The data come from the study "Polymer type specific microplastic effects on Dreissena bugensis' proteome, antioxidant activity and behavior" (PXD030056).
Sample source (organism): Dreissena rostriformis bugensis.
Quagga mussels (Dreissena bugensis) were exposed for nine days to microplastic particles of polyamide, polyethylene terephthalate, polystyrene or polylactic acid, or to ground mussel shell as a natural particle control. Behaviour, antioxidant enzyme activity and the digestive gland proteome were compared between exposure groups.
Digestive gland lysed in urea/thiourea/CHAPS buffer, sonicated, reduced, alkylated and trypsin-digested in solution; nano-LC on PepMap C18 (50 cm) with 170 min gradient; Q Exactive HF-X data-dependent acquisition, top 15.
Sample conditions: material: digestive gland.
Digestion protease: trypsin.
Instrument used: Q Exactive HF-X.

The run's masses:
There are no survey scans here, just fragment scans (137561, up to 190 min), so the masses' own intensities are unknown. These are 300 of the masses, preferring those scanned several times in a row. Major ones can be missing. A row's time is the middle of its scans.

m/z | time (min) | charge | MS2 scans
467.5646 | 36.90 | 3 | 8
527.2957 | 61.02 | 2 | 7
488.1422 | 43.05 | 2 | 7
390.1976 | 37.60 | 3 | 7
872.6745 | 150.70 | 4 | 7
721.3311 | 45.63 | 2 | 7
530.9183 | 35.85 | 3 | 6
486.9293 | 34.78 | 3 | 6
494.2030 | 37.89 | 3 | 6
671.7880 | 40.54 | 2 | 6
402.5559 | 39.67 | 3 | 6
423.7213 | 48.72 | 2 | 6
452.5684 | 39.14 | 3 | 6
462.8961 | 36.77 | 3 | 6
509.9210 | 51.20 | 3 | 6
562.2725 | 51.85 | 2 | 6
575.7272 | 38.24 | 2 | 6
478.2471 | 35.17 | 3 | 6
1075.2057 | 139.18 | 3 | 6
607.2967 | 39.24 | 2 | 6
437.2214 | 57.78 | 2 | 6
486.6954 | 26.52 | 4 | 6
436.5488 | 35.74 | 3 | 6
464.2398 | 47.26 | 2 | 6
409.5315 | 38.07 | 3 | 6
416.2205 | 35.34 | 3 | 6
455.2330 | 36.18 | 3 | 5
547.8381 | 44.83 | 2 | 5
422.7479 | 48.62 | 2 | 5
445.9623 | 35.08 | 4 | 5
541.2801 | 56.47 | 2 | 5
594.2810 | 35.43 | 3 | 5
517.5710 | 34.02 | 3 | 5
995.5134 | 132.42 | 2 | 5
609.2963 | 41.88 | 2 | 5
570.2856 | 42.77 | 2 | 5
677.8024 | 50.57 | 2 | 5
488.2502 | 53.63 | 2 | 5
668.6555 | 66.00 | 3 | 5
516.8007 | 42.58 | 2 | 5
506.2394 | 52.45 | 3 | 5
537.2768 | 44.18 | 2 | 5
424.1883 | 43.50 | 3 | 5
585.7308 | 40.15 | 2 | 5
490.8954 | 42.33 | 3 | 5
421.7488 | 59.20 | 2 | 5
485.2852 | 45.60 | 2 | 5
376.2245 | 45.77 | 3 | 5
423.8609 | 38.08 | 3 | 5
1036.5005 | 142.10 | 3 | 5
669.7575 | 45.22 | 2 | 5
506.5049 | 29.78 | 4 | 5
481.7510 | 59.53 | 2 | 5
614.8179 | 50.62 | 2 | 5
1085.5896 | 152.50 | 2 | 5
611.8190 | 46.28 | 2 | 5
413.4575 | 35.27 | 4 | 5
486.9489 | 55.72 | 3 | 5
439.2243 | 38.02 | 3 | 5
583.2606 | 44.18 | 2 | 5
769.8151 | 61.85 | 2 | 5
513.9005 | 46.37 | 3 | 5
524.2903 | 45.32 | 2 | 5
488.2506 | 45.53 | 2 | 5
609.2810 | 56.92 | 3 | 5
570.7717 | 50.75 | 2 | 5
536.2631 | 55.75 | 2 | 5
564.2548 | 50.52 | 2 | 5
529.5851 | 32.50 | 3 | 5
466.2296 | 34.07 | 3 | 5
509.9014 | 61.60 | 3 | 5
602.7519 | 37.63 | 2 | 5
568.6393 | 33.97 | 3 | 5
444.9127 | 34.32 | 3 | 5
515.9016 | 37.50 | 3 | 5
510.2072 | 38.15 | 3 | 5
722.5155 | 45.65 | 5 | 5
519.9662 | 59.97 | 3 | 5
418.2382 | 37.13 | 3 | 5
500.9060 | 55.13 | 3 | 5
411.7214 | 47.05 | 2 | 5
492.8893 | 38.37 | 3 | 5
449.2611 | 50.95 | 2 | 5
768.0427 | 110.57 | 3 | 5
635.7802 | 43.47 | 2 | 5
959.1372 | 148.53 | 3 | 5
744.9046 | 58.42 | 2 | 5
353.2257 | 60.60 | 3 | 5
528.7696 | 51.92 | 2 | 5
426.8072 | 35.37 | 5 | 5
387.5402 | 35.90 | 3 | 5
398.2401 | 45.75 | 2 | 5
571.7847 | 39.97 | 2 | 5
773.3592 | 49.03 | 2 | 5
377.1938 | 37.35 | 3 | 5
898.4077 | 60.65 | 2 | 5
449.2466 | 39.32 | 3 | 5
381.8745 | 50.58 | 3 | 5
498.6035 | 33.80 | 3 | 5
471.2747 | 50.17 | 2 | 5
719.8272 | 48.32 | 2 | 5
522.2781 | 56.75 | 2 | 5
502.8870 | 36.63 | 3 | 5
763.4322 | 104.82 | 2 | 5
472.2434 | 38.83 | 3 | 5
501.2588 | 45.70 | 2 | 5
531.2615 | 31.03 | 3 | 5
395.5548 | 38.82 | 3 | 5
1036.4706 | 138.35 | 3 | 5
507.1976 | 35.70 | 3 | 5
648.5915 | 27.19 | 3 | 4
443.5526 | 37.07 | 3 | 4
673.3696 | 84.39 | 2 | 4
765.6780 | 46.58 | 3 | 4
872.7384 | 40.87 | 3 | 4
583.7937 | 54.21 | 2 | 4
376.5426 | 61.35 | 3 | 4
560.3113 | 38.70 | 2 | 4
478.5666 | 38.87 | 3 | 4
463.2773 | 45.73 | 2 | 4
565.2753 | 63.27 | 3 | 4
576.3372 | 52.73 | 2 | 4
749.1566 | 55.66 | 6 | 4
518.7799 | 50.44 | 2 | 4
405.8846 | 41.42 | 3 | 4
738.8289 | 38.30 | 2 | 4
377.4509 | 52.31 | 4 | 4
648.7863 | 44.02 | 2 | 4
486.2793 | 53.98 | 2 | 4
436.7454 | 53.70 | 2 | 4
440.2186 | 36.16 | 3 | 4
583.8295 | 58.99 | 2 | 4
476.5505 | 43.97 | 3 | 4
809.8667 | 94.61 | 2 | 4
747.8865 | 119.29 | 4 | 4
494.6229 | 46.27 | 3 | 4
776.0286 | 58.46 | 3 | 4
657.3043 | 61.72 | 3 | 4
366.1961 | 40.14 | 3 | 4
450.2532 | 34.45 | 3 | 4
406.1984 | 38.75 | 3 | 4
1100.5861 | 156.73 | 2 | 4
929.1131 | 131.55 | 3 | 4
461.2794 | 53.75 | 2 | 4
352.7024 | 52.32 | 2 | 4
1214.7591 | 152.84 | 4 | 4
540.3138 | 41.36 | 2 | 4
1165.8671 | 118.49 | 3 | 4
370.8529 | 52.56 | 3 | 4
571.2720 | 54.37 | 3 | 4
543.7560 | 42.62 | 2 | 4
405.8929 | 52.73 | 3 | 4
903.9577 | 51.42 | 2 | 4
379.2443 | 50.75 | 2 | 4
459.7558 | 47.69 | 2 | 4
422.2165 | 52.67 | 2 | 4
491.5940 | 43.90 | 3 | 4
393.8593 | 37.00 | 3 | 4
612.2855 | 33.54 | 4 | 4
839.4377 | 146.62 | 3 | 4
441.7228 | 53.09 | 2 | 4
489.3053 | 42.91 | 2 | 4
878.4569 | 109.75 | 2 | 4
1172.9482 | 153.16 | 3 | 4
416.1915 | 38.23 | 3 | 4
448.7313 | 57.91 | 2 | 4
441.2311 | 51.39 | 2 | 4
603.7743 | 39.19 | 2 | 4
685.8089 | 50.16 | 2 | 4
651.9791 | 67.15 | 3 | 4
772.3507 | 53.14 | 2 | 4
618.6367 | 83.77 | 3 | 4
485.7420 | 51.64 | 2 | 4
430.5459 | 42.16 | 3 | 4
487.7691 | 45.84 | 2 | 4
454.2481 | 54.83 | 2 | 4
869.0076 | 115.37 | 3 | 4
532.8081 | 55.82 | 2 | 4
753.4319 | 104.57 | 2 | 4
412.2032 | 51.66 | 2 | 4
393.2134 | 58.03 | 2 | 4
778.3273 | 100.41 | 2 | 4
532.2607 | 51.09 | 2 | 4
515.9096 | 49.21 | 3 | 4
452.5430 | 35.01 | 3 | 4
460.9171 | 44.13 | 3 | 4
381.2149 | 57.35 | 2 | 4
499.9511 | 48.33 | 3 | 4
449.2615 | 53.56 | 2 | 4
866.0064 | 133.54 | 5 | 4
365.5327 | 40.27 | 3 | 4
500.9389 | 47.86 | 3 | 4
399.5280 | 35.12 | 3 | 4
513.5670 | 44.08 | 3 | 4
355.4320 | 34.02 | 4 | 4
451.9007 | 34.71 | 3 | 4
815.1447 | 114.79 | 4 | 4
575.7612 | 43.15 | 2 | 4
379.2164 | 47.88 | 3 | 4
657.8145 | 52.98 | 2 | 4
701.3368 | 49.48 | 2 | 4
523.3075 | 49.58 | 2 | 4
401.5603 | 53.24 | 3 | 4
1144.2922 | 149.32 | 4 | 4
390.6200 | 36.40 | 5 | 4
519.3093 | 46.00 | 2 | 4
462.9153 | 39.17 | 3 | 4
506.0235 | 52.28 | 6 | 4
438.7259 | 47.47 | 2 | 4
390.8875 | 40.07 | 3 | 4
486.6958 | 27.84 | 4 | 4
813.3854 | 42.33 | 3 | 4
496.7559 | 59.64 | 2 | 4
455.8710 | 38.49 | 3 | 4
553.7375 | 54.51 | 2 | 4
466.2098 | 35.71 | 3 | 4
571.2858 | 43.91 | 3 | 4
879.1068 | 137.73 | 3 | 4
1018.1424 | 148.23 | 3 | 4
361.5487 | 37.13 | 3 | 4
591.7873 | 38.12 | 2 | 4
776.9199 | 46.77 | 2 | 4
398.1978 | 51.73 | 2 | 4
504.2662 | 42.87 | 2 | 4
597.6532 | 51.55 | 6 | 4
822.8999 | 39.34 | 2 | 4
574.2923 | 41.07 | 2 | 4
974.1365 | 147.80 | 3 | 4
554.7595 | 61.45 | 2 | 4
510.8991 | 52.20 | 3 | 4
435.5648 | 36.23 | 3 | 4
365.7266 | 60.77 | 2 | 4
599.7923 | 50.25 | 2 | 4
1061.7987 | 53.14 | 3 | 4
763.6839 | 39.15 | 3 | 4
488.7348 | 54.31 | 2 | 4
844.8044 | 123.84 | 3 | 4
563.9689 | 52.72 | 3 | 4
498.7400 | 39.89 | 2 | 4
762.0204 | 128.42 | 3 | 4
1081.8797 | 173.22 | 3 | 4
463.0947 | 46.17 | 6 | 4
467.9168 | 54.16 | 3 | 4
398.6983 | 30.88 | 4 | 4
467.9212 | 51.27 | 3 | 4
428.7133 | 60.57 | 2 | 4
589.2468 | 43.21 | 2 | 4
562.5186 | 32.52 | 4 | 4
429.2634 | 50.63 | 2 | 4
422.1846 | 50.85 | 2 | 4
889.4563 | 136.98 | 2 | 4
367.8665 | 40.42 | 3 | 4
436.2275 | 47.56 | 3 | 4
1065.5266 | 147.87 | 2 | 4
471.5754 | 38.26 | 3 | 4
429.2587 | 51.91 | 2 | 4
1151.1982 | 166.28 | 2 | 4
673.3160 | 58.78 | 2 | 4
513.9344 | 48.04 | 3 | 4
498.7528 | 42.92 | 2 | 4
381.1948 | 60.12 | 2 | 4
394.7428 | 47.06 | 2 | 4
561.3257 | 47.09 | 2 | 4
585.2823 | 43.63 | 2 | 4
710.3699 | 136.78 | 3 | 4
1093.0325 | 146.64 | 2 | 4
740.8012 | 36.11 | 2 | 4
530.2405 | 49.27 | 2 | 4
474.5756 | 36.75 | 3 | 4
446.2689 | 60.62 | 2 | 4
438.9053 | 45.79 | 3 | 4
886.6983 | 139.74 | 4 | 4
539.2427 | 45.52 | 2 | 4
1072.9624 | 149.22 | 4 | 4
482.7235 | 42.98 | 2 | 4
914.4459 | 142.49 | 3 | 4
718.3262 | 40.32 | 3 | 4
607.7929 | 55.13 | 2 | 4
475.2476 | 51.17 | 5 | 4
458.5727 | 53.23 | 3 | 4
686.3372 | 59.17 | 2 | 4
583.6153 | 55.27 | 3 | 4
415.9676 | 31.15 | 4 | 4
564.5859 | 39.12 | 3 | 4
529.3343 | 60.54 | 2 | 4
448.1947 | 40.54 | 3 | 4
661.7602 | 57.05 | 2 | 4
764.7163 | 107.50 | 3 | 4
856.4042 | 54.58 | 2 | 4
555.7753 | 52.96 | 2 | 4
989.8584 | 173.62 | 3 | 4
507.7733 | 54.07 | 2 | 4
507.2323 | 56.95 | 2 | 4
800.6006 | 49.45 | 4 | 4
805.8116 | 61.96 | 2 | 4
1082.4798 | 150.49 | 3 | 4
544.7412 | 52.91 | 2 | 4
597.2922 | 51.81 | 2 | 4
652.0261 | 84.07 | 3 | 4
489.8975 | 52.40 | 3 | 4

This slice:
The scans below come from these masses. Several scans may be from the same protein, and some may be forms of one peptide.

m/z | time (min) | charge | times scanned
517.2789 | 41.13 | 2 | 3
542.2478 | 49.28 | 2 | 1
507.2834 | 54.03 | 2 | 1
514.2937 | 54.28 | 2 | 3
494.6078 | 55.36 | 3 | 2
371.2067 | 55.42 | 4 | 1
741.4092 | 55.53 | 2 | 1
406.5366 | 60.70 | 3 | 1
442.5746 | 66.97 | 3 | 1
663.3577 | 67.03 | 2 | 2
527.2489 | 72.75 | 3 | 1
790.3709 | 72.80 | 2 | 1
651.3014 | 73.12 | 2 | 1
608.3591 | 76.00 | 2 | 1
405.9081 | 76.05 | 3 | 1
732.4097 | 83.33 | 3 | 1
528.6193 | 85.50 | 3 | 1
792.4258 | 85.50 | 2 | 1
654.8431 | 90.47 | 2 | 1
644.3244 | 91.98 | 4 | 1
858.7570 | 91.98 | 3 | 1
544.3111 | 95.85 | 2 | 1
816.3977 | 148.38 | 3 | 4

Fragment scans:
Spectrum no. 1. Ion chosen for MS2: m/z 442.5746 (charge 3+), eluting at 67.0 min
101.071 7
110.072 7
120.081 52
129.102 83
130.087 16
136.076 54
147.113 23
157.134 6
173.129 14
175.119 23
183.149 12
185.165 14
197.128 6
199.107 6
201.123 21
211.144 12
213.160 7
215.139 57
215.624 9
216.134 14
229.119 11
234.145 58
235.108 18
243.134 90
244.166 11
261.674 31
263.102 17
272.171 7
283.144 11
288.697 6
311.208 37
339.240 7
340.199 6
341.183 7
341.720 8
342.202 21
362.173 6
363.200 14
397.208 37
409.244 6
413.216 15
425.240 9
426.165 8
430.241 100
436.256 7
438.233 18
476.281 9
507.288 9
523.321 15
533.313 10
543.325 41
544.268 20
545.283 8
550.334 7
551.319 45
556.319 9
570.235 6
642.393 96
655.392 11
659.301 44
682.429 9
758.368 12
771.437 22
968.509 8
Peptide candidates:
  QTKPLVDFYSK: confident
Source protein: Adenylate kinase (DPMN_022673, A0A9D4SAZ2, Dreissena polymorpha)
Fragment assignments:
- 147.11: y1 +K
- 234.15: y2 +S
- 397.21: y3 +Y
- 199.11: y3(2+)
- 659.30: y5 +DF
- 758.37: y6 +V
- 968.51: y8 +PL
- 129.10: y1-18
- 130.09: y1-17
- 216.13: y2-18
- 340.20: b3-18
- 341.18: b3-17
- 438.23: b4-17
- 550.33: b5-18
- 551.32: b5-17
- 101.07: a1
- 339.24: internal-KPL
- 362.17: internal-VDF
- 425.24: internal-PLVD
- 426.17: internal-DFY
- 120.08: F immonium
- 136.08: Y immonium

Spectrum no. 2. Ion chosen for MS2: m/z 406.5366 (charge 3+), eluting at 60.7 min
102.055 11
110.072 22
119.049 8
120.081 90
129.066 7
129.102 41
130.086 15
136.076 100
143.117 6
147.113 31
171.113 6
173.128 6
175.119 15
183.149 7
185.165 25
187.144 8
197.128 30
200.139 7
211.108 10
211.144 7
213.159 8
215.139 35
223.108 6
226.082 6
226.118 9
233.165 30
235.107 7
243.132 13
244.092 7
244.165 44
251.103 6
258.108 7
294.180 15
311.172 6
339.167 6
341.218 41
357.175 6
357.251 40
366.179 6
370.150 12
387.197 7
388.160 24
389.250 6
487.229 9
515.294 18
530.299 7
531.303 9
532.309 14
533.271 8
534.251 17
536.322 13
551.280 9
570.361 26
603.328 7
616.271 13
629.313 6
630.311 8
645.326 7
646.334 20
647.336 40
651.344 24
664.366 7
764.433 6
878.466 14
Peptide candidates:
  SYHVEFNPPK: confident
Source protein: Adenylate kinase (DPMN_022673, A0A9D4SAZ2, Dreissena polymorpha)
Fragment assignments:
- 147.11: y1 +K
- 244.17: y2 +P
- 341.22: y3 +P
- 171.11: y3(2+)
- 251.10: b2 +SY
- 388.16: b3 +H
- 487.23: b4 +V
- 616.27: b5 +E
- 129.10: y1-18
- 130.09: y1-17
- 370.15: b3-18
- 223.11: a2
- 366.18: internal-HVE
- 102.06: E immonium
- 110.07: H immonium
- 120.08: F immonium
- 136.08: Y immonium

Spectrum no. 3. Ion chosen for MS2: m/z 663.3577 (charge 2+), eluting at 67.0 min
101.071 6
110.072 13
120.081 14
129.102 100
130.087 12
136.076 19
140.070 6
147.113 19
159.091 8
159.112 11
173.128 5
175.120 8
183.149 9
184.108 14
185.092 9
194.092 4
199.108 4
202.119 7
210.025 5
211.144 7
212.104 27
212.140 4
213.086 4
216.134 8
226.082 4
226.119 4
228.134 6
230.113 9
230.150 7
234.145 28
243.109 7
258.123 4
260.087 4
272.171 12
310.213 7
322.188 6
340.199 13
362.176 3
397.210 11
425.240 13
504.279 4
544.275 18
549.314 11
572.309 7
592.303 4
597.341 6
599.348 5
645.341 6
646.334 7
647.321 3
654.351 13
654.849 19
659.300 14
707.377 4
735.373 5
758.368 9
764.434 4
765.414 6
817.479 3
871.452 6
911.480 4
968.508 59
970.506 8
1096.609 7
The same neutral mass as scan 1, in a different charge state and at about the same time. Recurring here: that scan's y1, y2, y3, y5, y6 and y8.
Peptide candidates:
  QTKPLVDFYSK: confident
Source protein: Adenylate kinase (DPMN_022673, A0A9D4SAZ2, Dreissena polymorpha)
Fragment assignments:
- 147.11: y1 +K
- 234.15: y2 +S
- 397.21: y3 +Y
- 544.28: y4 +F
- 659.30: y5 +D
- 758.37: y6 +V
- 871.45: y7 +L
- 968.51: y8 +P
- 1096.61: y9 +K
- 230.11: b2 +QT
- 129.10: y1-18
- 130.09: y1-17
- 216.13: y2-18
- 212.10: b2-18
- 213.09: b2-17
- 340.20: b3-18
- 764.43: b7-18
- 765.41: b7-17
- 101.07: a1
- 202.12: a2
- 654.35: precursor-18(2+)
- 654.85: precursor-17(2+)
- 183.15: internal-PL-28
- 211.14: internal-PL
- 212.14: internal-TK-18
- 230.15: internal-TK
- 310.21: internal-PLV
- 425.24: internal-PLVD
- 572.31: internal-PLVDF
- 735.37: internal-PLVDFY
- 120.08: F immonium
- 136.08: Y immonium

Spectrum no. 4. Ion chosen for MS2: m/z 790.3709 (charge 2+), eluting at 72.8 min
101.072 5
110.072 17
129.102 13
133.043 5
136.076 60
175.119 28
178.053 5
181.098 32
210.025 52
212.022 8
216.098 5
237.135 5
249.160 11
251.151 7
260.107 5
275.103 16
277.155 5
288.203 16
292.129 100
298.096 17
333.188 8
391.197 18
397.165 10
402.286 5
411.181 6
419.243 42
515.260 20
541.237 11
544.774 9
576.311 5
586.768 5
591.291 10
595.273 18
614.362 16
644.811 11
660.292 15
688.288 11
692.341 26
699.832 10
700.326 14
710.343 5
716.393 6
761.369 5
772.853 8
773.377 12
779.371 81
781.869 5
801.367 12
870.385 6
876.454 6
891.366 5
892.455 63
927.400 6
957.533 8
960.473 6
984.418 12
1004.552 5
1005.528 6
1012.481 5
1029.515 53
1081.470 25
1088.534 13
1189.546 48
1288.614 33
Peptide candidates:
  YQVC[Carbamidomethyl]HLSTGDMLR: confident
Source protein: Adenylate kinase (DPMN_022673, A0A9D4SAZ2, Dreissena polymorpha)
Fragment assignments:
- 175.12: y1 +R
- 288.20: y2 +L
- 419.24: y3 +M
- 591.29: y5 +GD
- 692.34: y6 +T
- 779.37: y7 +S
- 892.46: y8 +L
- 1029.52: y9 +H
- 515.26: y9(2+)
- 1189.55: y10 +C[Carbamidomethyl]
- 595.27: y10(2+)
- 1288.61: y11 +V
- 644.81: y11(2+)
- 292.13: b2 +YQ
- 391.20: b3 +V
- 688.29: b5 +C[Carbamidomethyl]H
- 801.37: b6 +L
- 1012.48: y9-17
- 586.77: y10-17(2+)
- 699.83: y12-18(2+)
- 700.33: y12-17(2+)
- 275.10: b2-17
- 870.39: b7-18
- 660.29: a5
- 773.38: a6
- 251.15: internal-HL
- 260.11: internal-VC[Carbamidomethyl]
- 298.10: internal-C[Carbamidomethyl]H
- 397.17: internal-VC[Carbamidomethyl]H
- 411.18: internal-C[Carbamidomethyl]HL
- 101.07: Q immonium
- 110.07: H immonium
- 133.04: C(cam) immonium
- 136.08: Y immonium

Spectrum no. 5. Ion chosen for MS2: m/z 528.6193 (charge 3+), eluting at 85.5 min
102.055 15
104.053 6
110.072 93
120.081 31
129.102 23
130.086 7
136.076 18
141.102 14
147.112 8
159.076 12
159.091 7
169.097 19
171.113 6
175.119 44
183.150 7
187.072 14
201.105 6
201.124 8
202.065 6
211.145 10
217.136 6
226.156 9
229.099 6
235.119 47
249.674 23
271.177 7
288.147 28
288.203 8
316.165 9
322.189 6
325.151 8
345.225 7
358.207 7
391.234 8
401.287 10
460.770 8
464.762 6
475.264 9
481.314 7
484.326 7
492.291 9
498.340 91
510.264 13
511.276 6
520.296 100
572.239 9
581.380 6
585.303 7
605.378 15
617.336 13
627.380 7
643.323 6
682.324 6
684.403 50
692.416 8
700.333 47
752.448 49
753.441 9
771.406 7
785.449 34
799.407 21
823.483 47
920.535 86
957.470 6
Peptide candidates:
  KPMIDDVTGEPLIR: confident
Source protein: Adenylate kinase (DPMN_022673, A0A9D4SAZ2, Dreissena polymorpha)
Fragment assignments:
- 175.12: y1 +R
- 288.20: y2 +I
- 401.29: y3 +L
- 498.34: y4 +P
- 249.67: y4(2+)
- 627.38: y5 +E
- 684.40: y6 +G
- 785.45: y7 +T
- 226.16: b2 +KP
- 585.30: b5 +MID
- 700.33: b6 +D
- 799.41: b7 +V
- 957.47: b9 +TG
- 271.18: y2-17
- 481.31: y4-17
- 682.32: b6-18
- 771.41: a7
- 572.24: internal-PMIDD
- 102.06: E immonium
- 104.05: M immonium
Looks chimeric with: HPAFIFGIR/2 at m/z 529.30, with b2 235.12, y3 345.23, y4 492.29, y5 605.38, y6 752.45, y7 823.48, y8 920.54

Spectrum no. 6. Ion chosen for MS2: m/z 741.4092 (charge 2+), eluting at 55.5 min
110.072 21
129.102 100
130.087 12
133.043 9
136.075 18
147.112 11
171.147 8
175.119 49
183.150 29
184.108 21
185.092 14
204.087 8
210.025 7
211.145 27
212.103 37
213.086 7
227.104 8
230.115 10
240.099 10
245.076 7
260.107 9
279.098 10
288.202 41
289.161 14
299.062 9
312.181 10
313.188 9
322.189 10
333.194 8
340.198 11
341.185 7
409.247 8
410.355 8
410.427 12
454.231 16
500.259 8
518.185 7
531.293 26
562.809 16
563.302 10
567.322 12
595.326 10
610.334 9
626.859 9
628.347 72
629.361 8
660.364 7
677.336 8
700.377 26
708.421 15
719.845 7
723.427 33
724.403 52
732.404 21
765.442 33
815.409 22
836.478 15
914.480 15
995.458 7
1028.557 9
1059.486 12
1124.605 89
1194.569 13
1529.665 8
Compared with scan 1, this peptide measures about 156.10 Da heavier. Shifted by that mass: that scan's y5 to 815.41 (y6 here), y6 to 914.48 (y7 here), y8 to 1124.61 (y9 here).
Peptide candidates:
  QTKPLVDFYSKR: confident
Source protein: Adenylate kinase (DPMN_022673, A0A9D4SAZ2, Dreissena polymorpha)
Fragment assignments:
- 175.12: y1 +R
- 700.38: y5
- 815.41: y6 +D
- 914.48: y7 +V
- 1124.61: y9 +PL
- 562.81: y9(2+)
- 626.86: y10(2+) +K
- 230.12: b2 +QT
- 212.10: b2-18
- 213.09: b2-17
- 340.20: b3-18
- 341.19: b3-17
- 732.40: precursor-18(2+)
- 136.08: Y immonium

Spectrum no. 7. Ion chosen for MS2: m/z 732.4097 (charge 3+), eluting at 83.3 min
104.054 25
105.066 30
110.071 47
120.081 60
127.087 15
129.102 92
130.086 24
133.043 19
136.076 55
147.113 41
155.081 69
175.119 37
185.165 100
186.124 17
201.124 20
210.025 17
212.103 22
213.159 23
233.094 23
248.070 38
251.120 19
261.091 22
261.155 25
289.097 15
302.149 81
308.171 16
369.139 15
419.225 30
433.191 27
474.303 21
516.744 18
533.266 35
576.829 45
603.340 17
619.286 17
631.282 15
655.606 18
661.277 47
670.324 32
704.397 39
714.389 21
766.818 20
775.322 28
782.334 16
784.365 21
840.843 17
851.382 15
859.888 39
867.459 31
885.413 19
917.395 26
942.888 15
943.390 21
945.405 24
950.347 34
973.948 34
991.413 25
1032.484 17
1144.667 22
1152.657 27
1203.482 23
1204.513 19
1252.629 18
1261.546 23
Peptide candidates:
  GIHTAVDASKAPNIVFDAIKK: possible
Source protein: Adenylate kinase (DPMN_022673, A0A9D4SAZ2, Dreissena polymorpha), if the peptide is right
Fragment assignments:
- 147.11: y1 +K
- 1144.67: y10
- 308.17: b3 +GIH
- 129.10: y1-18
- 130.09: y1-17
- 704.40: y6-17
- 110.07: H immonium
- 120.08: F immonium
Looks chimeric with: VIPGFMC[Carbamidomethyl]QGGDFTNHNGTGGK/3 at m/z 731.99, with b2 213.16, y3 261.16, y5 419.23, y6 533.27, y7 670.32, y8 784.37, y9 885.41, y10 1032.48

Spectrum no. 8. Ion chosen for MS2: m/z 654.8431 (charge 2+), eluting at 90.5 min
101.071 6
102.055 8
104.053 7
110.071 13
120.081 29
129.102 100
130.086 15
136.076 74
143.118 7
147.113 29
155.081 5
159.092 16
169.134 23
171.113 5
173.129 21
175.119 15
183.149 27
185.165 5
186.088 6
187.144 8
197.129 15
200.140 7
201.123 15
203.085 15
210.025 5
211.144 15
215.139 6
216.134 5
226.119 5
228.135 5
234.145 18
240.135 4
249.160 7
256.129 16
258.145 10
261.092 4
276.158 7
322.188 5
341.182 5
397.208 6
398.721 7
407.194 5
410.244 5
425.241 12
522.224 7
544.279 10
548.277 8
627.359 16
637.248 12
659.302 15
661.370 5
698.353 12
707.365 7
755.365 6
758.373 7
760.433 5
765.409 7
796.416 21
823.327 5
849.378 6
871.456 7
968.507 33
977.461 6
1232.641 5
Compared with scan 3, the neutral mass is about 17.03 Da lighter. Shared peaks include that scan's y1, y2, y3, y4, y5, y6, y7 and y8.
Peptide candidates:
  [Gln->pyro-Glu]-QTKPLVDFYSK: confident
Source protein: Adenylate kinase (DPMN_022673, A0A9D4SAZ2, Dreissena polymorpha)
Fragment assignments:
- 147.11: y1 +K
- 234.15: y2 +S
- 397.21: y3 +Y
- 544.28: y4 +F
- 659.30: y5 +D
- 758.37: y6 +V
- 871.46: y7 +L
- 968.51: y8 +P
- 341.18: b3 +[Gln->pyro-Glu]-QTK
- 765.41: b7
- 129.10: y1-18
- 130.09: y1-17
- 216.13: y2-18
- 425.24: internal-PLVD
- 101.07: Q immonium
- 120.08: F immonium
- 136.08: Y immonium

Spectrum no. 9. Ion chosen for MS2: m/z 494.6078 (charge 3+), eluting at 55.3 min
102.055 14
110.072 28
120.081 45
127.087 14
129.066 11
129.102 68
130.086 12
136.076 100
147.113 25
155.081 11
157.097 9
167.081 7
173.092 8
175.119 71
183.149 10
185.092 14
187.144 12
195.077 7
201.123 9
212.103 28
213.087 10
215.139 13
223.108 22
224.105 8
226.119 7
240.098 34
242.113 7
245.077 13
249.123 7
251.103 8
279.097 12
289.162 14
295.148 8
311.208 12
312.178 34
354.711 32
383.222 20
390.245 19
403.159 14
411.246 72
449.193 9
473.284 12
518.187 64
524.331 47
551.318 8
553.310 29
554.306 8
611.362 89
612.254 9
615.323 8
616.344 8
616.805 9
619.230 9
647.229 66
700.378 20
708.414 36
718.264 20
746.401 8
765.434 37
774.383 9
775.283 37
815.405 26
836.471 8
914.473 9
The same neutral mass as scan 6, in a different charge state and at about the same time. The peaks in common include scan 6's y1, y5, y6 and y7.
Peptide candidates:
  QTKPLVDFYSKR: confident
Source protein: Adenylate kinase (DPMN_022673, A0A9D4SAZ2, Dreissena polymorpha)
Fragment assignments:
- 175.12: y1 +R
- 390.25: y3 +SK
- 553.31: y4 +Y
- 700.38: y5 +F
- 815.41: y6 +D
- 914.47: y7 +V
- 212.10: b2-18
- 213.09: b2-17
- 551.32: b5-17
- 120.08: F immonium
- 136.08: Y immonium

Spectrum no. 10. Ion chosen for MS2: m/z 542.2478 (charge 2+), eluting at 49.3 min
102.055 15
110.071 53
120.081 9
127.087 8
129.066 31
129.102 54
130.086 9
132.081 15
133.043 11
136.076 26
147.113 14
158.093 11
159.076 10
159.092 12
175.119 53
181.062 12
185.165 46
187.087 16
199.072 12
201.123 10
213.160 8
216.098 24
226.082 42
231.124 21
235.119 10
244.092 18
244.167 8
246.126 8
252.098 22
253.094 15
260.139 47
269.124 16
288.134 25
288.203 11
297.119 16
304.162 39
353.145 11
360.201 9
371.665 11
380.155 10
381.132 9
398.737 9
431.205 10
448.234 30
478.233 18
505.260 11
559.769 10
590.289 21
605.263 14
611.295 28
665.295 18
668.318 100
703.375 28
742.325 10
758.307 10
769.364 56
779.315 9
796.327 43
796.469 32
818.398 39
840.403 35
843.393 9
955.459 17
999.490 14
Peptide candidates:
  ENATGYC[Carbamidomethyl]LR: confident
Source protein: Adenylate kinase (DPMN_022673, A0A9D4SAZ2, Dreissena polymorpha)
Fragment assignments:
- 175.12: y1 +R
- 288.20: y2 +L
- 448.23: y3 +C[Carbamidomethyl]
- 611.30: y4 +Y
- 668.32: y5 +G
- 769.36: y6 +T
- 840.40: y7 +A
- 244.09: b2 +EN
- 158.09: y1-17
- 431.21: y3-17
- 226.08: b2-18
- 297.12: b3-18
- 102.06: a1
- 216.10: a2
- 133.04: C(cam) immonium
- 136.08: Y immonium

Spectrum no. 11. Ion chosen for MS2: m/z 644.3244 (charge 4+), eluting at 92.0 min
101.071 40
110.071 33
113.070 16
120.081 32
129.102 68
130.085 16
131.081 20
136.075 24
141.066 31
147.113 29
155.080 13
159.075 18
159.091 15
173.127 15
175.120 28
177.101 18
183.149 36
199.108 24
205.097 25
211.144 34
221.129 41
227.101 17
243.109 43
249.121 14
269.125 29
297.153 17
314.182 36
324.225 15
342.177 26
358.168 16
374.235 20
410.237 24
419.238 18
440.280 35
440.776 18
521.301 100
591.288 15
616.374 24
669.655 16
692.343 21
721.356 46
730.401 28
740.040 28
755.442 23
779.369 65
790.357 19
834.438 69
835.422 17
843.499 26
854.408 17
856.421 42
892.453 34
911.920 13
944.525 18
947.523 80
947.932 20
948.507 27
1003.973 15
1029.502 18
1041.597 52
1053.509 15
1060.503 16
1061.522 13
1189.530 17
Compared with scan 4, the neutral mass is about 994.54 Da heavier. Shared peaks include scan 4's y1, y3, y5, y6, y7, y8, y9 and y10.
Peptide candidates:
  GTQAPLLADKYQVC[Carbamidomethyl]HLSTGDMLR: confident
Source protein: Adenylate kinase (DPMN_022673, A0A9D4SAZ2, Dreissena polymorpha)
Fragment assignments:
- 175.12: y1 +R
- 419.24: y3 +ML
- 591.29: y5 +GD
- 692.34: y6 +T
- 779.37: y7 +S
- 892.45: y8 +L
- 1029.50: y9 +H
- 1189.53: y10 +C[Carbamidomethyl]
- 790.36: y13(2+) +YQV
- 854.41: y14(2+) +K
- 911.92: y15(2+) +D
- 1003.97: y17(2+) +LA
- 669.66: y17(3+)
- 1060.50: y18(2+) +L
- 159.08: b2 +GT
- 358.17: b4 +QA
- 141.07: b2-18
- 269.13: b3-18
- 131.08: a2
- 297.15: internal-QAP
- 324.23: internal-PLL
- 410.24: internal-QAPL
- 110.07: H immonium
- 136.08: Y immonium

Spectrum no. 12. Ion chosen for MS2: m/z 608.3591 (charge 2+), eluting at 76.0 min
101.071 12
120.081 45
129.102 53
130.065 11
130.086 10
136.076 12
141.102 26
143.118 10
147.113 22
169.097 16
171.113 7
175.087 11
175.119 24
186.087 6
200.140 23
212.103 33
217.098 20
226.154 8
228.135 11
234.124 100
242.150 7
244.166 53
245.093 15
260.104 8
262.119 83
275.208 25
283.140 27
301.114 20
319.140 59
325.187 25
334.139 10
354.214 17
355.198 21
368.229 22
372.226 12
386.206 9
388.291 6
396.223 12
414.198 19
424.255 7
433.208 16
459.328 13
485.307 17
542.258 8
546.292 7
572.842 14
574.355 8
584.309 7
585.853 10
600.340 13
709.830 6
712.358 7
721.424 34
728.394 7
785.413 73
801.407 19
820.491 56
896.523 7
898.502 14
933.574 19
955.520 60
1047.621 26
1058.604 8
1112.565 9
Peptide candidates:
  APNIVFDAIKK: confident
Source protein: Adenylate kinase (DPMN_022673, A0A9D4SAZ2, Dreissena polymorpha)
Fragment assignments:
- 147.11: y1 +K
- 275.21: y2 +K
- 388.29: y3 +I
- 459.33: y4 +A
- 574.36: y5 +D
- 721.42: y6 +F
- 820.49: y7 +V
- 933.57: y8 +I
- 1047.62: y9 +N
- 572.84: y10(2+) +P
- 169.10: b2 +AP
- 283.14: b3 +N
- 396.22: b4 +I
- 129.10: y1-18
- 130.09: y1-17
- 141.10: a2
- 368.23: a4
- 325.19: internal-PNI
- 334.14: internal-FDA
- 424.26: internal-PNIV
- 433.21: internal-VFDA
- 120.08: F immonium

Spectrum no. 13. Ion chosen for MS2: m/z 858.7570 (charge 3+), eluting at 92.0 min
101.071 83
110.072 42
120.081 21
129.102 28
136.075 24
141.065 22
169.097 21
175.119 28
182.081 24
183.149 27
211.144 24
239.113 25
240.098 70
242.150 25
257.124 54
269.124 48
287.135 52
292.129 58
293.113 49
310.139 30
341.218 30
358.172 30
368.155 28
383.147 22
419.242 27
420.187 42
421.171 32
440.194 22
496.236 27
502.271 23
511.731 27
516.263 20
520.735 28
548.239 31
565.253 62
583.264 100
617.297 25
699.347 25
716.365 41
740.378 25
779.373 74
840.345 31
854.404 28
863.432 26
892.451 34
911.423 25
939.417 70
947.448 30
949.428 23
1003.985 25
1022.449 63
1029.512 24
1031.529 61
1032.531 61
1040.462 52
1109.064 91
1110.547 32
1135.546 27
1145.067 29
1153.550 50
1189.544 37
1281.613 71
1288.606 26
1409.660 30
Same neutral mass as scan 11, in a different charge state and at about the same time. Recurring here: that scan's y1, y3, y7, y8, y9, y10, y14(2+) and y17(2+).
Peptide candidates:
  GTQAPLLADKYQVC[Carbamidomethyl]HLSTGDMLR: probable
Source protein: Adenylate kinase (DPMN_022673, A0A9D4SAZ2, Dreissena polymorpha)
Fragment assignments:
- 175.12: y1 +R
- 419.24: y3 +ML
- 779.37: y7
- 892.45: y8 +L
- 1029.51: y9 +H
- 1189.54: y10 +C[Carbamidomethyl]
- 1288.61: y11 +V
- 854.40: y14(2+) +KYQ
- 947.45: y16(2+) +AD
- 1003.99: y17(2+) +L
- 1109.06: y19(2+) +PL
- 287.14: b3 +GTQ
- 358.17: b4 +A
- 516.26: y4-18
- 141.07: b2-18
- 269.12: b3-18
- 1135.55: b21-17(2+)
- 101.07: Q immonium
- 110.07: H immonium
- 136.08: Y immonium
Looks chimeric with: VLQVAQQEAENSEDPAFVDNVNR/3 at m/z 858.08, with b3 341.22, y4 502.27, y5 617.30, y6 716.37, y7 863.43, y9 1031.53

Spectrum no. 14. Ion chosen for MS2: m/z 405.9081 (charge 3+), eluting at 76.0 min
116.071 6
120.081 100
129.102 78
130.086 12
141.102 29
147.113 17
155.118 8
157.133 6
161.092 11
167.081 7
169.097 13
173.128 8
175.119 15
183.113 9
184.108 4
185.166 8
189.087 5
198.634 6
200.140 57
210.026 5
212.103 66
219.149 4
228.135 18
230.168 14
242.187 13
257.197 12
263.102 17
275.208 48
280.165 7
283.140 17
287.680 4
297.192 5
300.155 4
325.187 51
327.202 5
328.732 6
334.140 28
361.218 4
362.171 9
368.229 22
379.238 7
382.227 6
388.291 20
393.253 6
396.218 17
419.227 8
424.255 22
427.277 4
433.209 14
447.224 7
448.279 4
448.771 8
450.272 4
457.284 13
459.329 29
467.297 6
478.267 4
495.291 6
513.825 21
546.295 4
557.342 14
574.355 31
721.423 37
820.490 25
The same neutral mass as scan 12, at another charge and at about the same time. The peaks in common include scan 12's b3, y1, y2, y3, y4, y5, y6 and y7.
Peptide candidates:
  APNIVFDAIKK: confident
Source protein: Adenylate kinase (DPMN_022673, A0A9D4SAZ2, Dreissena polymorpha)
Fragment assignments:
- 147.11: y1 +K
- 275.21: y2 +K
- 388.29: y3 +I
- 459.33: y4 +A
- 230.17: y4(2+)
- 574.36: y5 +D
- 287.68: y5(2+)
- 721.42: y6 +F
- 361.22: y6(2+)
- 820.49: y7 +V
- 467.30: y8(2+) +I
- 382.23: y10(3+) +PN
- 169.10: b2 +AP
- 283.14: b3 +N
- 495.29: b5 +IV
- 129.10: y1-18
- 130.09: y1-17
- 257.20: y2-18
- 478.27: b5-17
- 141.10: a2
- 184.11: internal-PN-28
- 200.14: internal-NI-28
- 212.10: internal-PN
- 228.14: internal-NI
- 242.19: internal-IK
- 263.10: internal-FD
- 300.16: internal-DAI
- 325.19: internal-PNI
- 327.20: internal-NIV
- 334.14: internal-FDA
- 362.17: internal-VFD
- 424.26: internal-PNIV
- 433.21: internal-VFDA
- 447.22: internal-FDAI
- 120.08: F immonium

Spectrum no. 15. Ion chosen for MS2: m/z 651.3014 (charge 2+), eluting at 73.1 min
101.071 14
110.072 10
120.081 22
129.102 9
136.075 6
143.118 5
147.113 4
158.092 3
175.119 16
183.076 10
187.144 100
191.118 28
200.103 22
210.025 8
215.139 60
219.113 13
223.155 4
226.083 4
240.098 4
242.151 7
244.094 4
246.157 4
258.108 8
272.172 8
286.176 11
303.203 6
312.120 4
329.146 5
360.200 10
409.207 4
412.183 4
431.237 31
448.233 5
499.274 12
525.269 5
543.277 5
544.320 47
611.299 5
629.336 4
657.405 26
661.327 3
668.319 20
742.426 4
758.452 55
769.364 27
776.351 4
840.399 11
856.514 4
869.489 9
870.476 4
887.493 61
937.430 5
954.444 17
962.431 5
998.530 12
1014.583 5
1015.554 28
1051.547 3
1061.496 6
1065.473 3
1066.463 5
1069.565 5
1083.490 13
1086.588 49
Relative to scan 10, this peptide measures about 218.11 Da heavier. The peaks in common include scan 10's y1, y3, y4, y5, y6 and y7.
Peptide candidates:
  AFENATGYC[Carbamidomethyl]LR: confident
Source protein: Adenylate kinase (DPMN_022673, A0A9D4SAZ2, Dreissena polymorpha)
Fragment assignments:
- 175.12: y1 +R
- 448.23: y3 +C[Carbamidomethyl]L
- 611.30: y4 +Y
- 668.32: y5 +G
- 769.36: y6 +T
- 840.40: y7 +A
- 954.44: y8 +N
- 1083.49: y9 +E
- 219.11: b2 +AF
- 158.09: y1-17
- 1065.47: y9-18
- 1066.46: y9-17
- 191.12: a2
- 120.08: F immonium
- 136.08: Y immonium
Looks chimeric with: TLAQETIIANAR/2 at m/z 650.86, with b2 215.14, y2 246.16, b3 286.18, y3 360.20, y4 431.24, b5 543.28, y5 544.32, y6 657.41, y7 758.45, y8 887.49, y9 1015.55, y10 1086.59

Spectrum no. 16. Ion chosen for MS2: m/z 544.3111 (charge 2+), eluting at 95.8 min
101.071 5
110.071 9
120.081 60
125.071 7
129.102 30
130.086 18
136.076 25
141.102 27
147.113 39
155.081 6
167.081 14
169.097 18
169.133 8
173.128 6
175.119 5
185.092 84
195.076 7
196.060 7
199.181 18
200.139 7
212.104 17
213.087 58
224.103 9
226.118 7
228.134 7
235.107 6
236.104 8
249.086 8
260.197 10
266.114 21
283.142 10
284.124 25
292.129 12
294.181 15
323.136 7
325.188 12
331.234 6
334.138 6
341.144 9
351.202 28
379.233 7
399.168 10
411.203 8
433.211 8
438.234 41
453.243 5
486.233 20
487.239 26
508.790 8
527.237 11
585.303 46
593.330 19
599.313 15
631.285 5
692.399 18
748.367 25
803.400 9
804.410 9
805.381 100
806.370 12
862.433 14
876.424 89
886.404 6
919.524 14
Compared with scan 14, the neutral mass is about 128.09 Da lighter. The peaks in common include scan 14's b2, b3 and y1. Moved by the same mass: that scan's y3 to 260.20 (y2 here), y4 to 331.23 (y3 here), y6 to 593.33 (y5 here), y7 to 692.40 (y6 here).
Peptide candidates:
  APNIVFDAIK: confident
Source protein: Adenylate kinase (DPMN_022673, A0A9D4SAZ2, Dreissena polymorpha)
Fragment assignments:
- 147.11: y1 +K
- 260.20: y2 +I
- 331.23: y3 +A
- 593.33: y5 +FD
- 692.40: y6 +V
- 919.52: y8 +NI
- 508.79: y9(2+) +P
- 169.10: b2 +AP
- 283.14: b3 +N
- 129.10: y1-18
- 130.09: y1-17
- 266.11: b3-17
- 141.10: a2
- 325.19: internal-PNI
- 334.14: internal-FDA
- 433.21: internal-VFDA
- 120.08: F immonium

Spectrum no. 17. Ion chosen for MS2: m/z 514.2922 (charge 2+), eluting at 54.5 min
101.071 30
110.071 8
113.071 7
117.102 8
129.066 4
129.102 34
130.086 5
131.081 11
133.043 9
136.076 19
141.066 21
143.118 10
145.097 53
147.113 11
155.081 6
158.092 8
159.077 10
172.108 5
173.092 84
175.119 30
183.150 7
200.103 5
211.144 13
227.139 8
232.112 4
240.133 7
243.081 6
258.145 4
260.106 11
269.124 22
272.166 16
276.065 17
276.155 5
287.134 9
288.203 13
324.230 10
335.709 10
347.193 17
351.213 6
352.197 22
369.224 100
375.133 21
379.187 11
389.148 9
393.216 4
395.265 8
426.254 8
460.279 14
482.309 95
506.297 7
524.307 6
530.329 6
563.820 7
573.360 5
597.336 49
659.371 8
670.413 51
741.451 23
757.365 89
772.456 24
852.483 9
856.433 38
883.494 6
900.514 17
Peptide candidates: no confident match

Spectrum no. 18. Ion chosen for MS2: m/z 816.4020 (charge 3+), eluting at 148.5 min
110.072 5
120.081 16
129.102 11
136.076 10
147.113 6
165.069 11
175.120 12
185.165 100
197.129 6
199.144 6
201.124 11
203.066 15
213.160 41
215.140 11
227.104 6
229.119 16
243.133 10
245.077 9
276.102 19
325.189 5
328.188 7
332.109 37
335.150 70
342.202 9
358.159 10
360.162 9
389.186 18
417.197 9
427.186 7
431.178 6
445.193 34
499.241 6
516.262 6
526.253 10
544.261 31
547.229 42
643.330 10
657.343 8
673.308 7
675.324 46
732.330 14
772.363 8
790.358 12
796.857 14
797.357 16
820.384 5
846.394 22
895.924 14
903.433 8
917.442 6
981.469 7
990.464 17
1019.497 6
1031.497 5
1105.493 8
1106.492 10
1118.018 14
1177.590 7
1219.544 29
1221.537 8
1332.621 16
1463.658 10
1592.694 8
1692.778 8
Peptide candidates:
  LVSDELVVEMINDSLDK[Formyl]P[Oxidation]AC[Carbamidomethyl]R: possible
Source protein: Adenylate kinase (DPMN_022673, A0A9D4SAZ2, Dreissena polymorpha), if the peptide is right
Fragment assignments:
- 175.12: y1 +R
- 335.15: y2 +C[Carbamidomethyl]
- 675.32: y5 +K[Formyl]P[Oxidation]A
- 790.36: y6 +D
- 903.43: y7 +L
- 990.46: y8 +S
- 1105.49: y9 +D
- 1219.54: y10 +N
- 1332.62: y11 +I
- 1463.66: y12 +M
- 732.33: y12(2+)
- 1592.69: y13 +E
- 796.86: y13(2+)
- 846.39: y14(2+) +V
- 895.92: y15(2+) +V
- 1118.02: y19(2+)
- 213.16: b2 +LV
- 544.26: b5 +SDE
- 657.34: b6 +L
- 526.25: b5-18
- 185.17: a2
- 199.14: internal-VV
- 201.12: internal-SL
- 203.07: internal-SD
- 215.14: internal-EL-28
- 229.12: internal-VE
- 243.13: internal-EL
- 245.08: internal-DE
- 328.19: internal-VVE
- 332.11: internal-SDE
- 342.20: internal-ELV
- 358.16: internal-DEL
- 360.16: internal-VEM
- 431.18: internal-VSDE
- 445.19: internal-SDEL
- 797.36: y13(2+) iso1
- 1106.49: y9 iso1

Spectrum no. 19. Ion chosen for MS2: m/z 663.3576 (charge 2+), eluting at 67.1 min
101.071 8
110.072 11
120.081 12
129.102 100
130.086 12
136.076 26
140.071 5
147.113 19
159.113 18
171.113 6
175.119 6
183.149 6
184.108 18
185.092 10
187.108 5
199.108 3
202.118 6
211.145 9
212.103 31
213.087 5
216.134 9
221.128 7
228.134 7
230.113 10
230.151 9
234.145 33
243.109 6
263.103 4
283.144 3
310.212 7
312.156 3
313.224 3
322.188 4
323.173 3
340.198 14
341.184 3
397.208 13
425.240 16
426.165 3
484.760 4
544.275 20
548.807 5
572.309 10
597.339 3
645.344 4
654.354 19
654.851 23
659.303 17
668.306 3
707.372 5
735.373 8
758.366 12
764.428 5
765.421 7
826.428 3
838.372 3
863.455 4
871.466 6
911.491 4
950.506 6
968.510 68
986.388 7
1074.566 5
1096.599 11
The same precursor as scan 3 and at about the same time. Shared peaks include scan 3's y2, y3, y4, y5, y6, y7, y8 and y9.
Peptide candidates:
  QTKPLVDFYSK: confident
Source protein: Adenylate kinase (DPMN_022673, A0A9D4SAZ2, Dreissena polymorpha)
Fragment assignments:
- 147.11: y1 +K
- 234.15: y2 +S
- 397.21: y3 +Y
- 544.28: y4 +F
- 659.30: y5 +D
- 758.37: y6 +V
- 871.47: y7 +L
- 968.51: y8 +P
- 484.76: y8(2+)
- 1096.60: y9 +K
- 548.81: y9(2+)
- 230.11: b2 +QT
- 129.10: y1-18
- 130.09: y1-17
- 216.13: y2-18
- 950.51: y8-18
- 212.10: b2-18
- 213.09: b2-17
- 340.20: b3-18
- 341.18: b3-17
- 764.43: b7-18
- 765.42: b7-17
- 911.49: b8-18
- 1074.57: b9-18
- 101.07: a1
- 202.12: a2
- 654.35: precursor-18(2+)
- 654.85: precursor-17(2+)
- 183.15: internal-PL-28
- 211.15: internal-PL
- 230.15: internal-TK
- 263.10: internal-DF
- 310.21: internal-PLV
- 425.24: internal-PLVD
- 426.17: internal-DFY
- 572.31: internal-PLVDF
- 735.37: internal-PLVDFY
- 120.08: F immonium
- 136.08: Y immonium

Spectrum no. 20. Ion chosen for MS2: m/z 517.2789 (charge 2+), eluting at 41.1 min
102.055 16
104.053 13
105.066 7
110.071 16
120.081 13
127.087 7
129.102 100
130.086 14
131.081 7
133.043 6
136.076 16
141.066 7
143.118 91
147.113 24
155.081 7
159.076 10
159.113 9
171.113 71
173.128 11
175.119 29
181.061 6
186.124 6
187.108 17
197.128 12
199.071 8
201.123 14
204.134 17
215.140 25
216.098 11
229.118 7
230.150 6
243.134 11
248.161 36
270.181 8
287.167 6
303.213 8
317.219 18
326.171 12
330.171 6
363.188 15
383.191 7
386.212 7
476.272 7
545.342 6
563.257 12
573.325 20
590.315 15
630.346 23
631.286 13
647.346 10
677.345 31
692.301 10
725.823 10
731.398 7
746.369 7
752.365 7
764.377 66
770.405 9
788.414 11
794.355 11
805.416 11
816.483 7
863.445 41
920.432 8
Peptide candidates:
  AVVSSGSELGK: confident
Source protein: Adenylate kinase (DPMN_022673, A0A9D4SAZ2, Dreissena polymorpha)
Fragment assignments:
- 147.11: y1 +K
- 204.13: y2 +G
- 317.22: y3 +L
- 590.32: y6 +GSE
- 677.35: y7 +S
- 764.38: y8 +S
- 863.45: y9 +V
- 171.11: b2 +AV
- 270.18: b3 +V
- 129.10: y1-18
- 130.09: y1-17
- 186.12: y2-18
- 187.11: y2-17
- 330.17: y7-18(2+)
- 746.37: y8-18
- 143.12: a2
- 102.06: E immonium

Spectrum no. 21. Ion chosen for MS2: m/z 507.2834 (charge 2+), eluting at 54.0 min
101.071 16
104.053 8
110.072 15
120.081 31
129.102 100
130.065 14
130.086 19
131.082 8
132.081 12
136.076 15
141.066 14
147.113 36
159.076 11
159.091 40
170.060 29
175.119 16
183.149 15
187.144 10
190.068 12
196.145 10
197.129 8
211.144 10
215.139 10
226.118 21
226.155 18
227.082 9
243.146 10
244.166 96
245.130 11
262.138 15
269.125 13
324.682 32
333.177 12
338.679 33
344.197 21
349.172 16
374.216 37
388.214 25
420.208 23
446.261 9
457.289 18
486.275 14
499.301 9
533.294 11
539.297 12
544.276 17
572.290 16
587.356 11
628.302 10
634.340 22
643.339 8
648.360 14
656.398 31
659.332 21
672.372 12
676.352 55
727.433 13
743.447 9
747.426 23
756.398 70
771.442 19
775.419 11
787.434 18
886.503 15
Peptide candidates:
  GTQAPLLADK: probable
Source protein: Adenylate kinase (DPMN_022673, A0A9D4SAZ2, Dreissena polymorpha)
Fragment assignments:
- 147.11: y1 +K
- 262.14: y2 +D
- 333.18: y3 +A
- 446.26: y4 +L
- 656.40: y6 +PL
- 727.43: y7 +A
- 159.08: b2 +GT
- 129.10: y1-18
- 130.09: y1-17
- 141.07: b2-18
- 269.13: b3-18
- 131.08: a2
- 101.07: Q immonium
Looks chimeric with: GPIRDHVITIASDK/3 at m/z 507.95, with y3 349.17, y4 420.21, y5 533.29, b5 539.30, y6 634.34, b6 676.35, y7 747.43, b7 775.42

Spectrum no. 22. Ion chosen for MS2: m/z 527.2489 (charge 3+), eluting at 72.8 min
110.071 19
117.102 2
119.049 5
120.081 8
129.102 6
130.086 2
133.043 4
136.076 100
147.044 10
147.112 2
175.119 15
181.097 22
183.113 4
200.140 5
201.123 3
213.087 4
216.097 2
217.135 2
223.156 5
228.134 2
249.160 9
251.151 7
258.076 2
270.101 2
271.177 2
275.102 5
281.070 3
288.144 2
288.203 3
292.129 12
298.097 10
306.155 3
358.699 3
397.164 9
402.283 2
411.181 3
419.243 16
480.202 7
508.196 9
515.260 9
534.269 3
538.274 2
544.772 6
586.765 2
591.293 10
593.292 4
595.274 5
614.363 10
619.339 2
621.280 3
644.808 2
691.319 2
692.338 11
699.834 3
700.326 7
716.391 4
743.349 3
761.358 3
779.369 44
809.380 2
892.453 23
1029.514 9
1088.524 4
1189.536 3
Same neutral mass as scan 4, at another charge and at about the same time. Recurring here: that scan's y6, y7, y8, y9, y9(2+), y10, y10(2+) and y11(2+).
Peptide candidates:
  YQVC[Carbamidomethyl]HLSTGDMLR: confident
Source protein: Adenylate kinase (DPMN_022673, A0A9D4SAZ2, Dreissena polymorpha)
Fragment assignments:
- 175.12: y1 +R
- 288.20: y2 +L
- 419.24: y3 +M
- 534.27: y4 +D
- 591.29: y5 +G
- 692.34: y6 +T
- 779.37: y7 +S
- 892.45: y8 +L
- 1029.51: y9 +H
- 515.26: y9(2+)
- 1189.54: y10 +C[Carbamidomethyl]
- 595.27: y10(2+)
- 644.81: y11(2+) +V
- 292.13: b2 +YQ
- 271.18: y2-17
- 761.36: y7-18
- 586.77: y10-17(2+)
- 699.83: y12-18(2+)
- 700.33: y12-17(2+)
- 275.10: b2-17
- 183.11: internal-LS-18
- 200.14: internal-QV-28
- 201.12: internal-LS
- 223.16: internal-HL-28
- 228.13: internal-QV
- 251.15: internal-HL
- 270.10: internal-C[Carbamidomethyl]H-28
- 298.10: internal-C[Carbamidomethyl]H
- 397.16: internal-VC[Carbamidomethyl]H
- 411.18: internal-C[Carbamidomethyl]HL
- 110.07: H immonium
- 133.04: C(cam) immonium
- 136.08: Y immonium

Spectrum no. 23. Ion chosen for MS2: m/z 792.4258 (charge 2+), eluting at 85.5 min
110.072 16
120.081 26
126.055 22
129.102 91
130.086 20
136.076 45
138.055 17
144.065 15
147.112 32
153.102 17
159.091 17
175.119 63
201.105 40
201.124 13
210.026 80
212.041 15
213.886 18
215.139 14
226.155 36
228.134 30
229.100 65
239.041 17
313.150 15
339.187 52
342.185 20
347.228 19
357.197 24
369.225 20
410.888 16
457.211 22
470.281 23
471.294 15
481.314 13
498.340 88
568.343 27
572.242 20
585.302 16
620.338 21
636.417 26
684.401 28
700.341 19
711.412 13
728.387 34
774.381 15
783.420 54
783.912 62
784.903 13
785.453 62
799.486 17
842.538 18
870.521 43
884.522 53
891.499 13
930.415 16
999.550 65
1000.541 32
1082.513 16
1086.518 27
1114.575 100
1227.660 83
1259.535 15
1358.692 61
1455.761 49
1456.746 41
The same neutral mass as scan 5, at another charge and at about the same time. The peaks in common include that scan's b2, b5, b6, y1, y4, y6 and y7.
Peptide candidates:
  KPMIDDVTGEPLIR: confident
Source protein: Adenylate kinase (DPMN_022673, A0A9D4SAZ2, Dreissena polymorpha)
Fragment assignments:
- 175.12: y1 +R
- 498.34: y4 +PLI
- 684.40: y6 +GE
- 785.45: y7 +T
- 884.52: y8 +V
- 999.55: y9 +D
- 1114.58: y10 +D
- 1227.66: y11 +I
- 1358.69: y12 +M
- 1455.76: y13 +P
- 728.39: y13(2+)
- 226.16: b2 +KP
- 357.20: b3 +M
- 470.28: b4 +I
- 585.30: b5 +D
- 700.34: b6 +D
- 1086.52: b10
- 481.31: y4-17
- 339.19: b3-18
- 783.42: precursor-18(2+)
- 783.91: precursor-17(2+)
- 201.11: internal-PM-28
- 201.12: internal-VT
- 229.10: internal-PM
- 342.19: internal-PMI
- 457.21: internal-PMID
- 572.24: internal-PMIDD

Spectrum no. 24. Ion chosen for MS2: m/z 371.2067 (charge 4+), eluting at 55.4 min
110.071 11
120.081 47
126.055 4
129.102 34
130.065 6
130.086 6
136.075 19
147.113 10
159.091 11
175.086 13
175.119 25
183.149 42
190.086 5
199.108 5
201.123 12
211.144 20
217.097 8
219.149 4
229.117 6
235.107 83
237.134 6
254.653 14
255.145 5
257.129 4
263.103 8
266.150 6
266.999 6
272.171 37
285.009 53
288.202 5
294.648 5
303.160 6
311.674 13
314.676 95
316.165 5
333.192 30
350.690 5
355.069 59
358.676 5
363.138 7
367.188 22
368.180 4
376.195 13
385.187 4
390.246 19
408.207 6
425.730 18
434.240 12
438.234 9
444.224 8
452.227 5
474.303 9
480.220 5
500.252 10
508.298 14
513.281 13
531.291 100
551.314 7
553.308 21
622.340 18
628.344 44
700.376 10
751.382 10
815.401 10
The same neutral mass as scan 9, in a different charge state and at about the same time. Shared peaks include that scan's y1, y3, y4, y5 and y6.
Peptide candidates:
  QTKPLVDFYSKR: probable
Source protein: Adenylate kinase (DPMN_022673, A0A9D4SAZ2, Dreissena polymorpha)
Fragment assignments:
- 175.12: y1 +R
- 390.25: y3 +SK
- 553.31: y4 +Y
- 700.38: y5 +F
- 350.69: y5(2+)
- 815.40: y6 +D
- 408.21: y6(2+)
- 438.23: b4-17
- 551.31: b5-17
- 120.08: F immonium
- 136.08: Y immonium

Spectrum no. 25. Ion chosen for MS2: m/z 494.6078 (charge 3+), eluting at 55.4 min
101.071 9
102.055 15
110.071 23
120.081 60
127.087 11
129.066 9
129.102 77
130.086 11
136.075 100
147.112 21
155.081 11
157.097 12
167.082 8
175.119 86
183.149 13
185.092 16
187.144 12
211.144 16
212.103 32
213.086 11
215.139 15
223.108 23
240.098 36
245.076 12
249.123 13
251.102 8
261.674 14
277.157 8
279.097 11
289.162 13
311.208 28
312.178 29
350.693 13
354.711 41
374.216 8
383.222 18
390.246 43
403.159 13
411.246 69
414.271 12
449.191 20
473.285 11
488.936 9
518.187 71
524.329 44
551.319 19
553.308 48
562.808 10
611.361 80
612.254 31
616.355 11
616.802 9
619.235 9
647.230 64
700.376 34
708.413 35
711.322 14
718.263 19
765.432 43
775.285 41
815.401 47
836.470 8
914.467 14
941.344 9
The same precursor as scan 9 and at about the same time. Recurring here: scan 9's y1, y3, y4, y5, y6 and y7.
Peptide candidates:
  QTKPLVDFYSKR: confident
Source protein: Adenylate kinase (DPMN_022673, A0A9D4SAZ2, Dreissena polymorpha)
Fragment assignments:
- 175.12: y1 +R
- 390.25: y3 +SK
- 553.31: y4 +Y
- 277.16: y4(2+)
- 700.38: y5 +F
- 350.69: y5(2+)
- 815.40: y6 +D
- 914.47: y7 +V
- 562.81: y9(2+) +PL
- 212.10: b2-18
- 213.09: b2-17
- 551.32: b5-17
- 101.07: a1
- 488.94: precursor-17(3+)
- 120.08: F immonium
- 136.08: Y immonium

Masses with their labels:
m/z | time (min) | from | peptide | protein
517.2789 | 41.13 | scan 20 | AVVSSGSELGK | Adenylate kinase (A0A9D4SAZ2)
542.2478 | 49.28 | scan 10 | ENATGYC[Carbamidomethyl]LR | Adenylate kinase (A0A9D4SAZ2)
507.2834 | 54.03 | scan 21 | GTQAPLLADK | Adenylate kinase (A0A9D4SAZ2)
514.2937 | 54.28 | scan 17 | unlabelled | -
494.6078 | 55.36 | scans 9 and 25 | QTKPLVDFYSKR | Adenylate kinase (A0A9D4SAZ2)
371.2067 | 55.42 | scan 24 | QTKPLVDFYSKR | Adenylate kinase (A0A9D4SAZ2)
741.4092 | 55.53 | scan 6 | QTKPLVDFYSKR | Adenylate kinase (A0A9D4SAZ2)
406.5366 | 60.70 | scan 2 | SYHVEFNPPK | Adenylate kinase (A0A9D4SAZ2)
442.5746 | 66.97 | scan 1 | QTKPLVDFYSK | Adenylate kinase (A0A9D4SAZ2)
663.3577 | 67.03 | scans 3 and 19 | QTKPLVDFYSK | Adenylate kinase (A0A9D4SAZ2)
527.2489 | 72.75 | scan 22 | YQVC[Carbamidomethyl]HLSTGDMLR | Adenylate kinase (A0A9D4SAZ2)
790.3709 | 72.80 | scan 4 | YQVC[Carbamidomethyl]HLSTGDMLR | Adenylate kinase (A0A9D4SAZ2)
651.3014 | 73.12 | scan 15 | AFENATGYC[Carbamidomethyl]LR | Adenylate kinase (A0A9D4SAZ2)
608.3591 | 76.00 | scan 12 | APNIVFDAIKK | Adenylate kinase (A0A9D4SAZ2)
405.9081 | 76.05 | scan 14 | APNIVFDAIKK | Adenylate kinase (A0A9D4SAZ2)
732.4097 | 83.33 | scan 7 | GIHTAVDASKAPNIVFDAIKK (uncertain) | Adenylate kinase (A0A9D4SAZ2), if the peptide is right
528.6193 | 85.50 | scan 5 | KPMIDDVTGEPLIR | Adenylate kinase (A0A9D4SAZ2)
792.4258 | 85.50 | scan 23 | KPMIDDVTGEPLIR | Adenylate kinase (A0A9D4SAZ2)
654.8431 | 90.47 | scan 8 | [Gln->pyro-Glu]-QTKPLVDFYSK | Adenylate kinase (A0A9D4SAZ2)
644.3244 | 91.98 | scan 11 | GTQAPLLADKYQVC[Carbamidomethyl]HLSTGDMLR | Adenylate kinase (A0A9D4SAZ2)
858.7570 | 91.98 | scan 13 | GTQAPLLADKYQVC[Carbamidomethyl]HLSTGDMLR | Adenylate kinase (A0A9D4SAZ2)
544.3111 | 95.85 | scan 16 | APNIVFDAIK | Adenylate kinase (A0A9D4SAZ2)
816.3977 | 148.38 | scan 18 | LVSDELVVEMINDSLDK[Formyl]P[Oxidation]AC[Carbamidomethyl]R (only a guess) | Adenylate kinase (A0A9D4SAZ2), if the peptide is right

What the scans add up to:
- Scans 1, 2, 3, 4, 5, 6, 8, 9, 10, 11, 12, 13, 14, 15, 16, 19, 20, 21, 22, 23, 24 and 25: 12 peptides of Adenylate kinase (DPMN_022673, A0A9D4SAZ2, Dreissena polymorpha). These scans cover residues 25-58, 147-170, 189-200 and 211-232 of its 237 residues. Scans 7 and 18 may belong here too.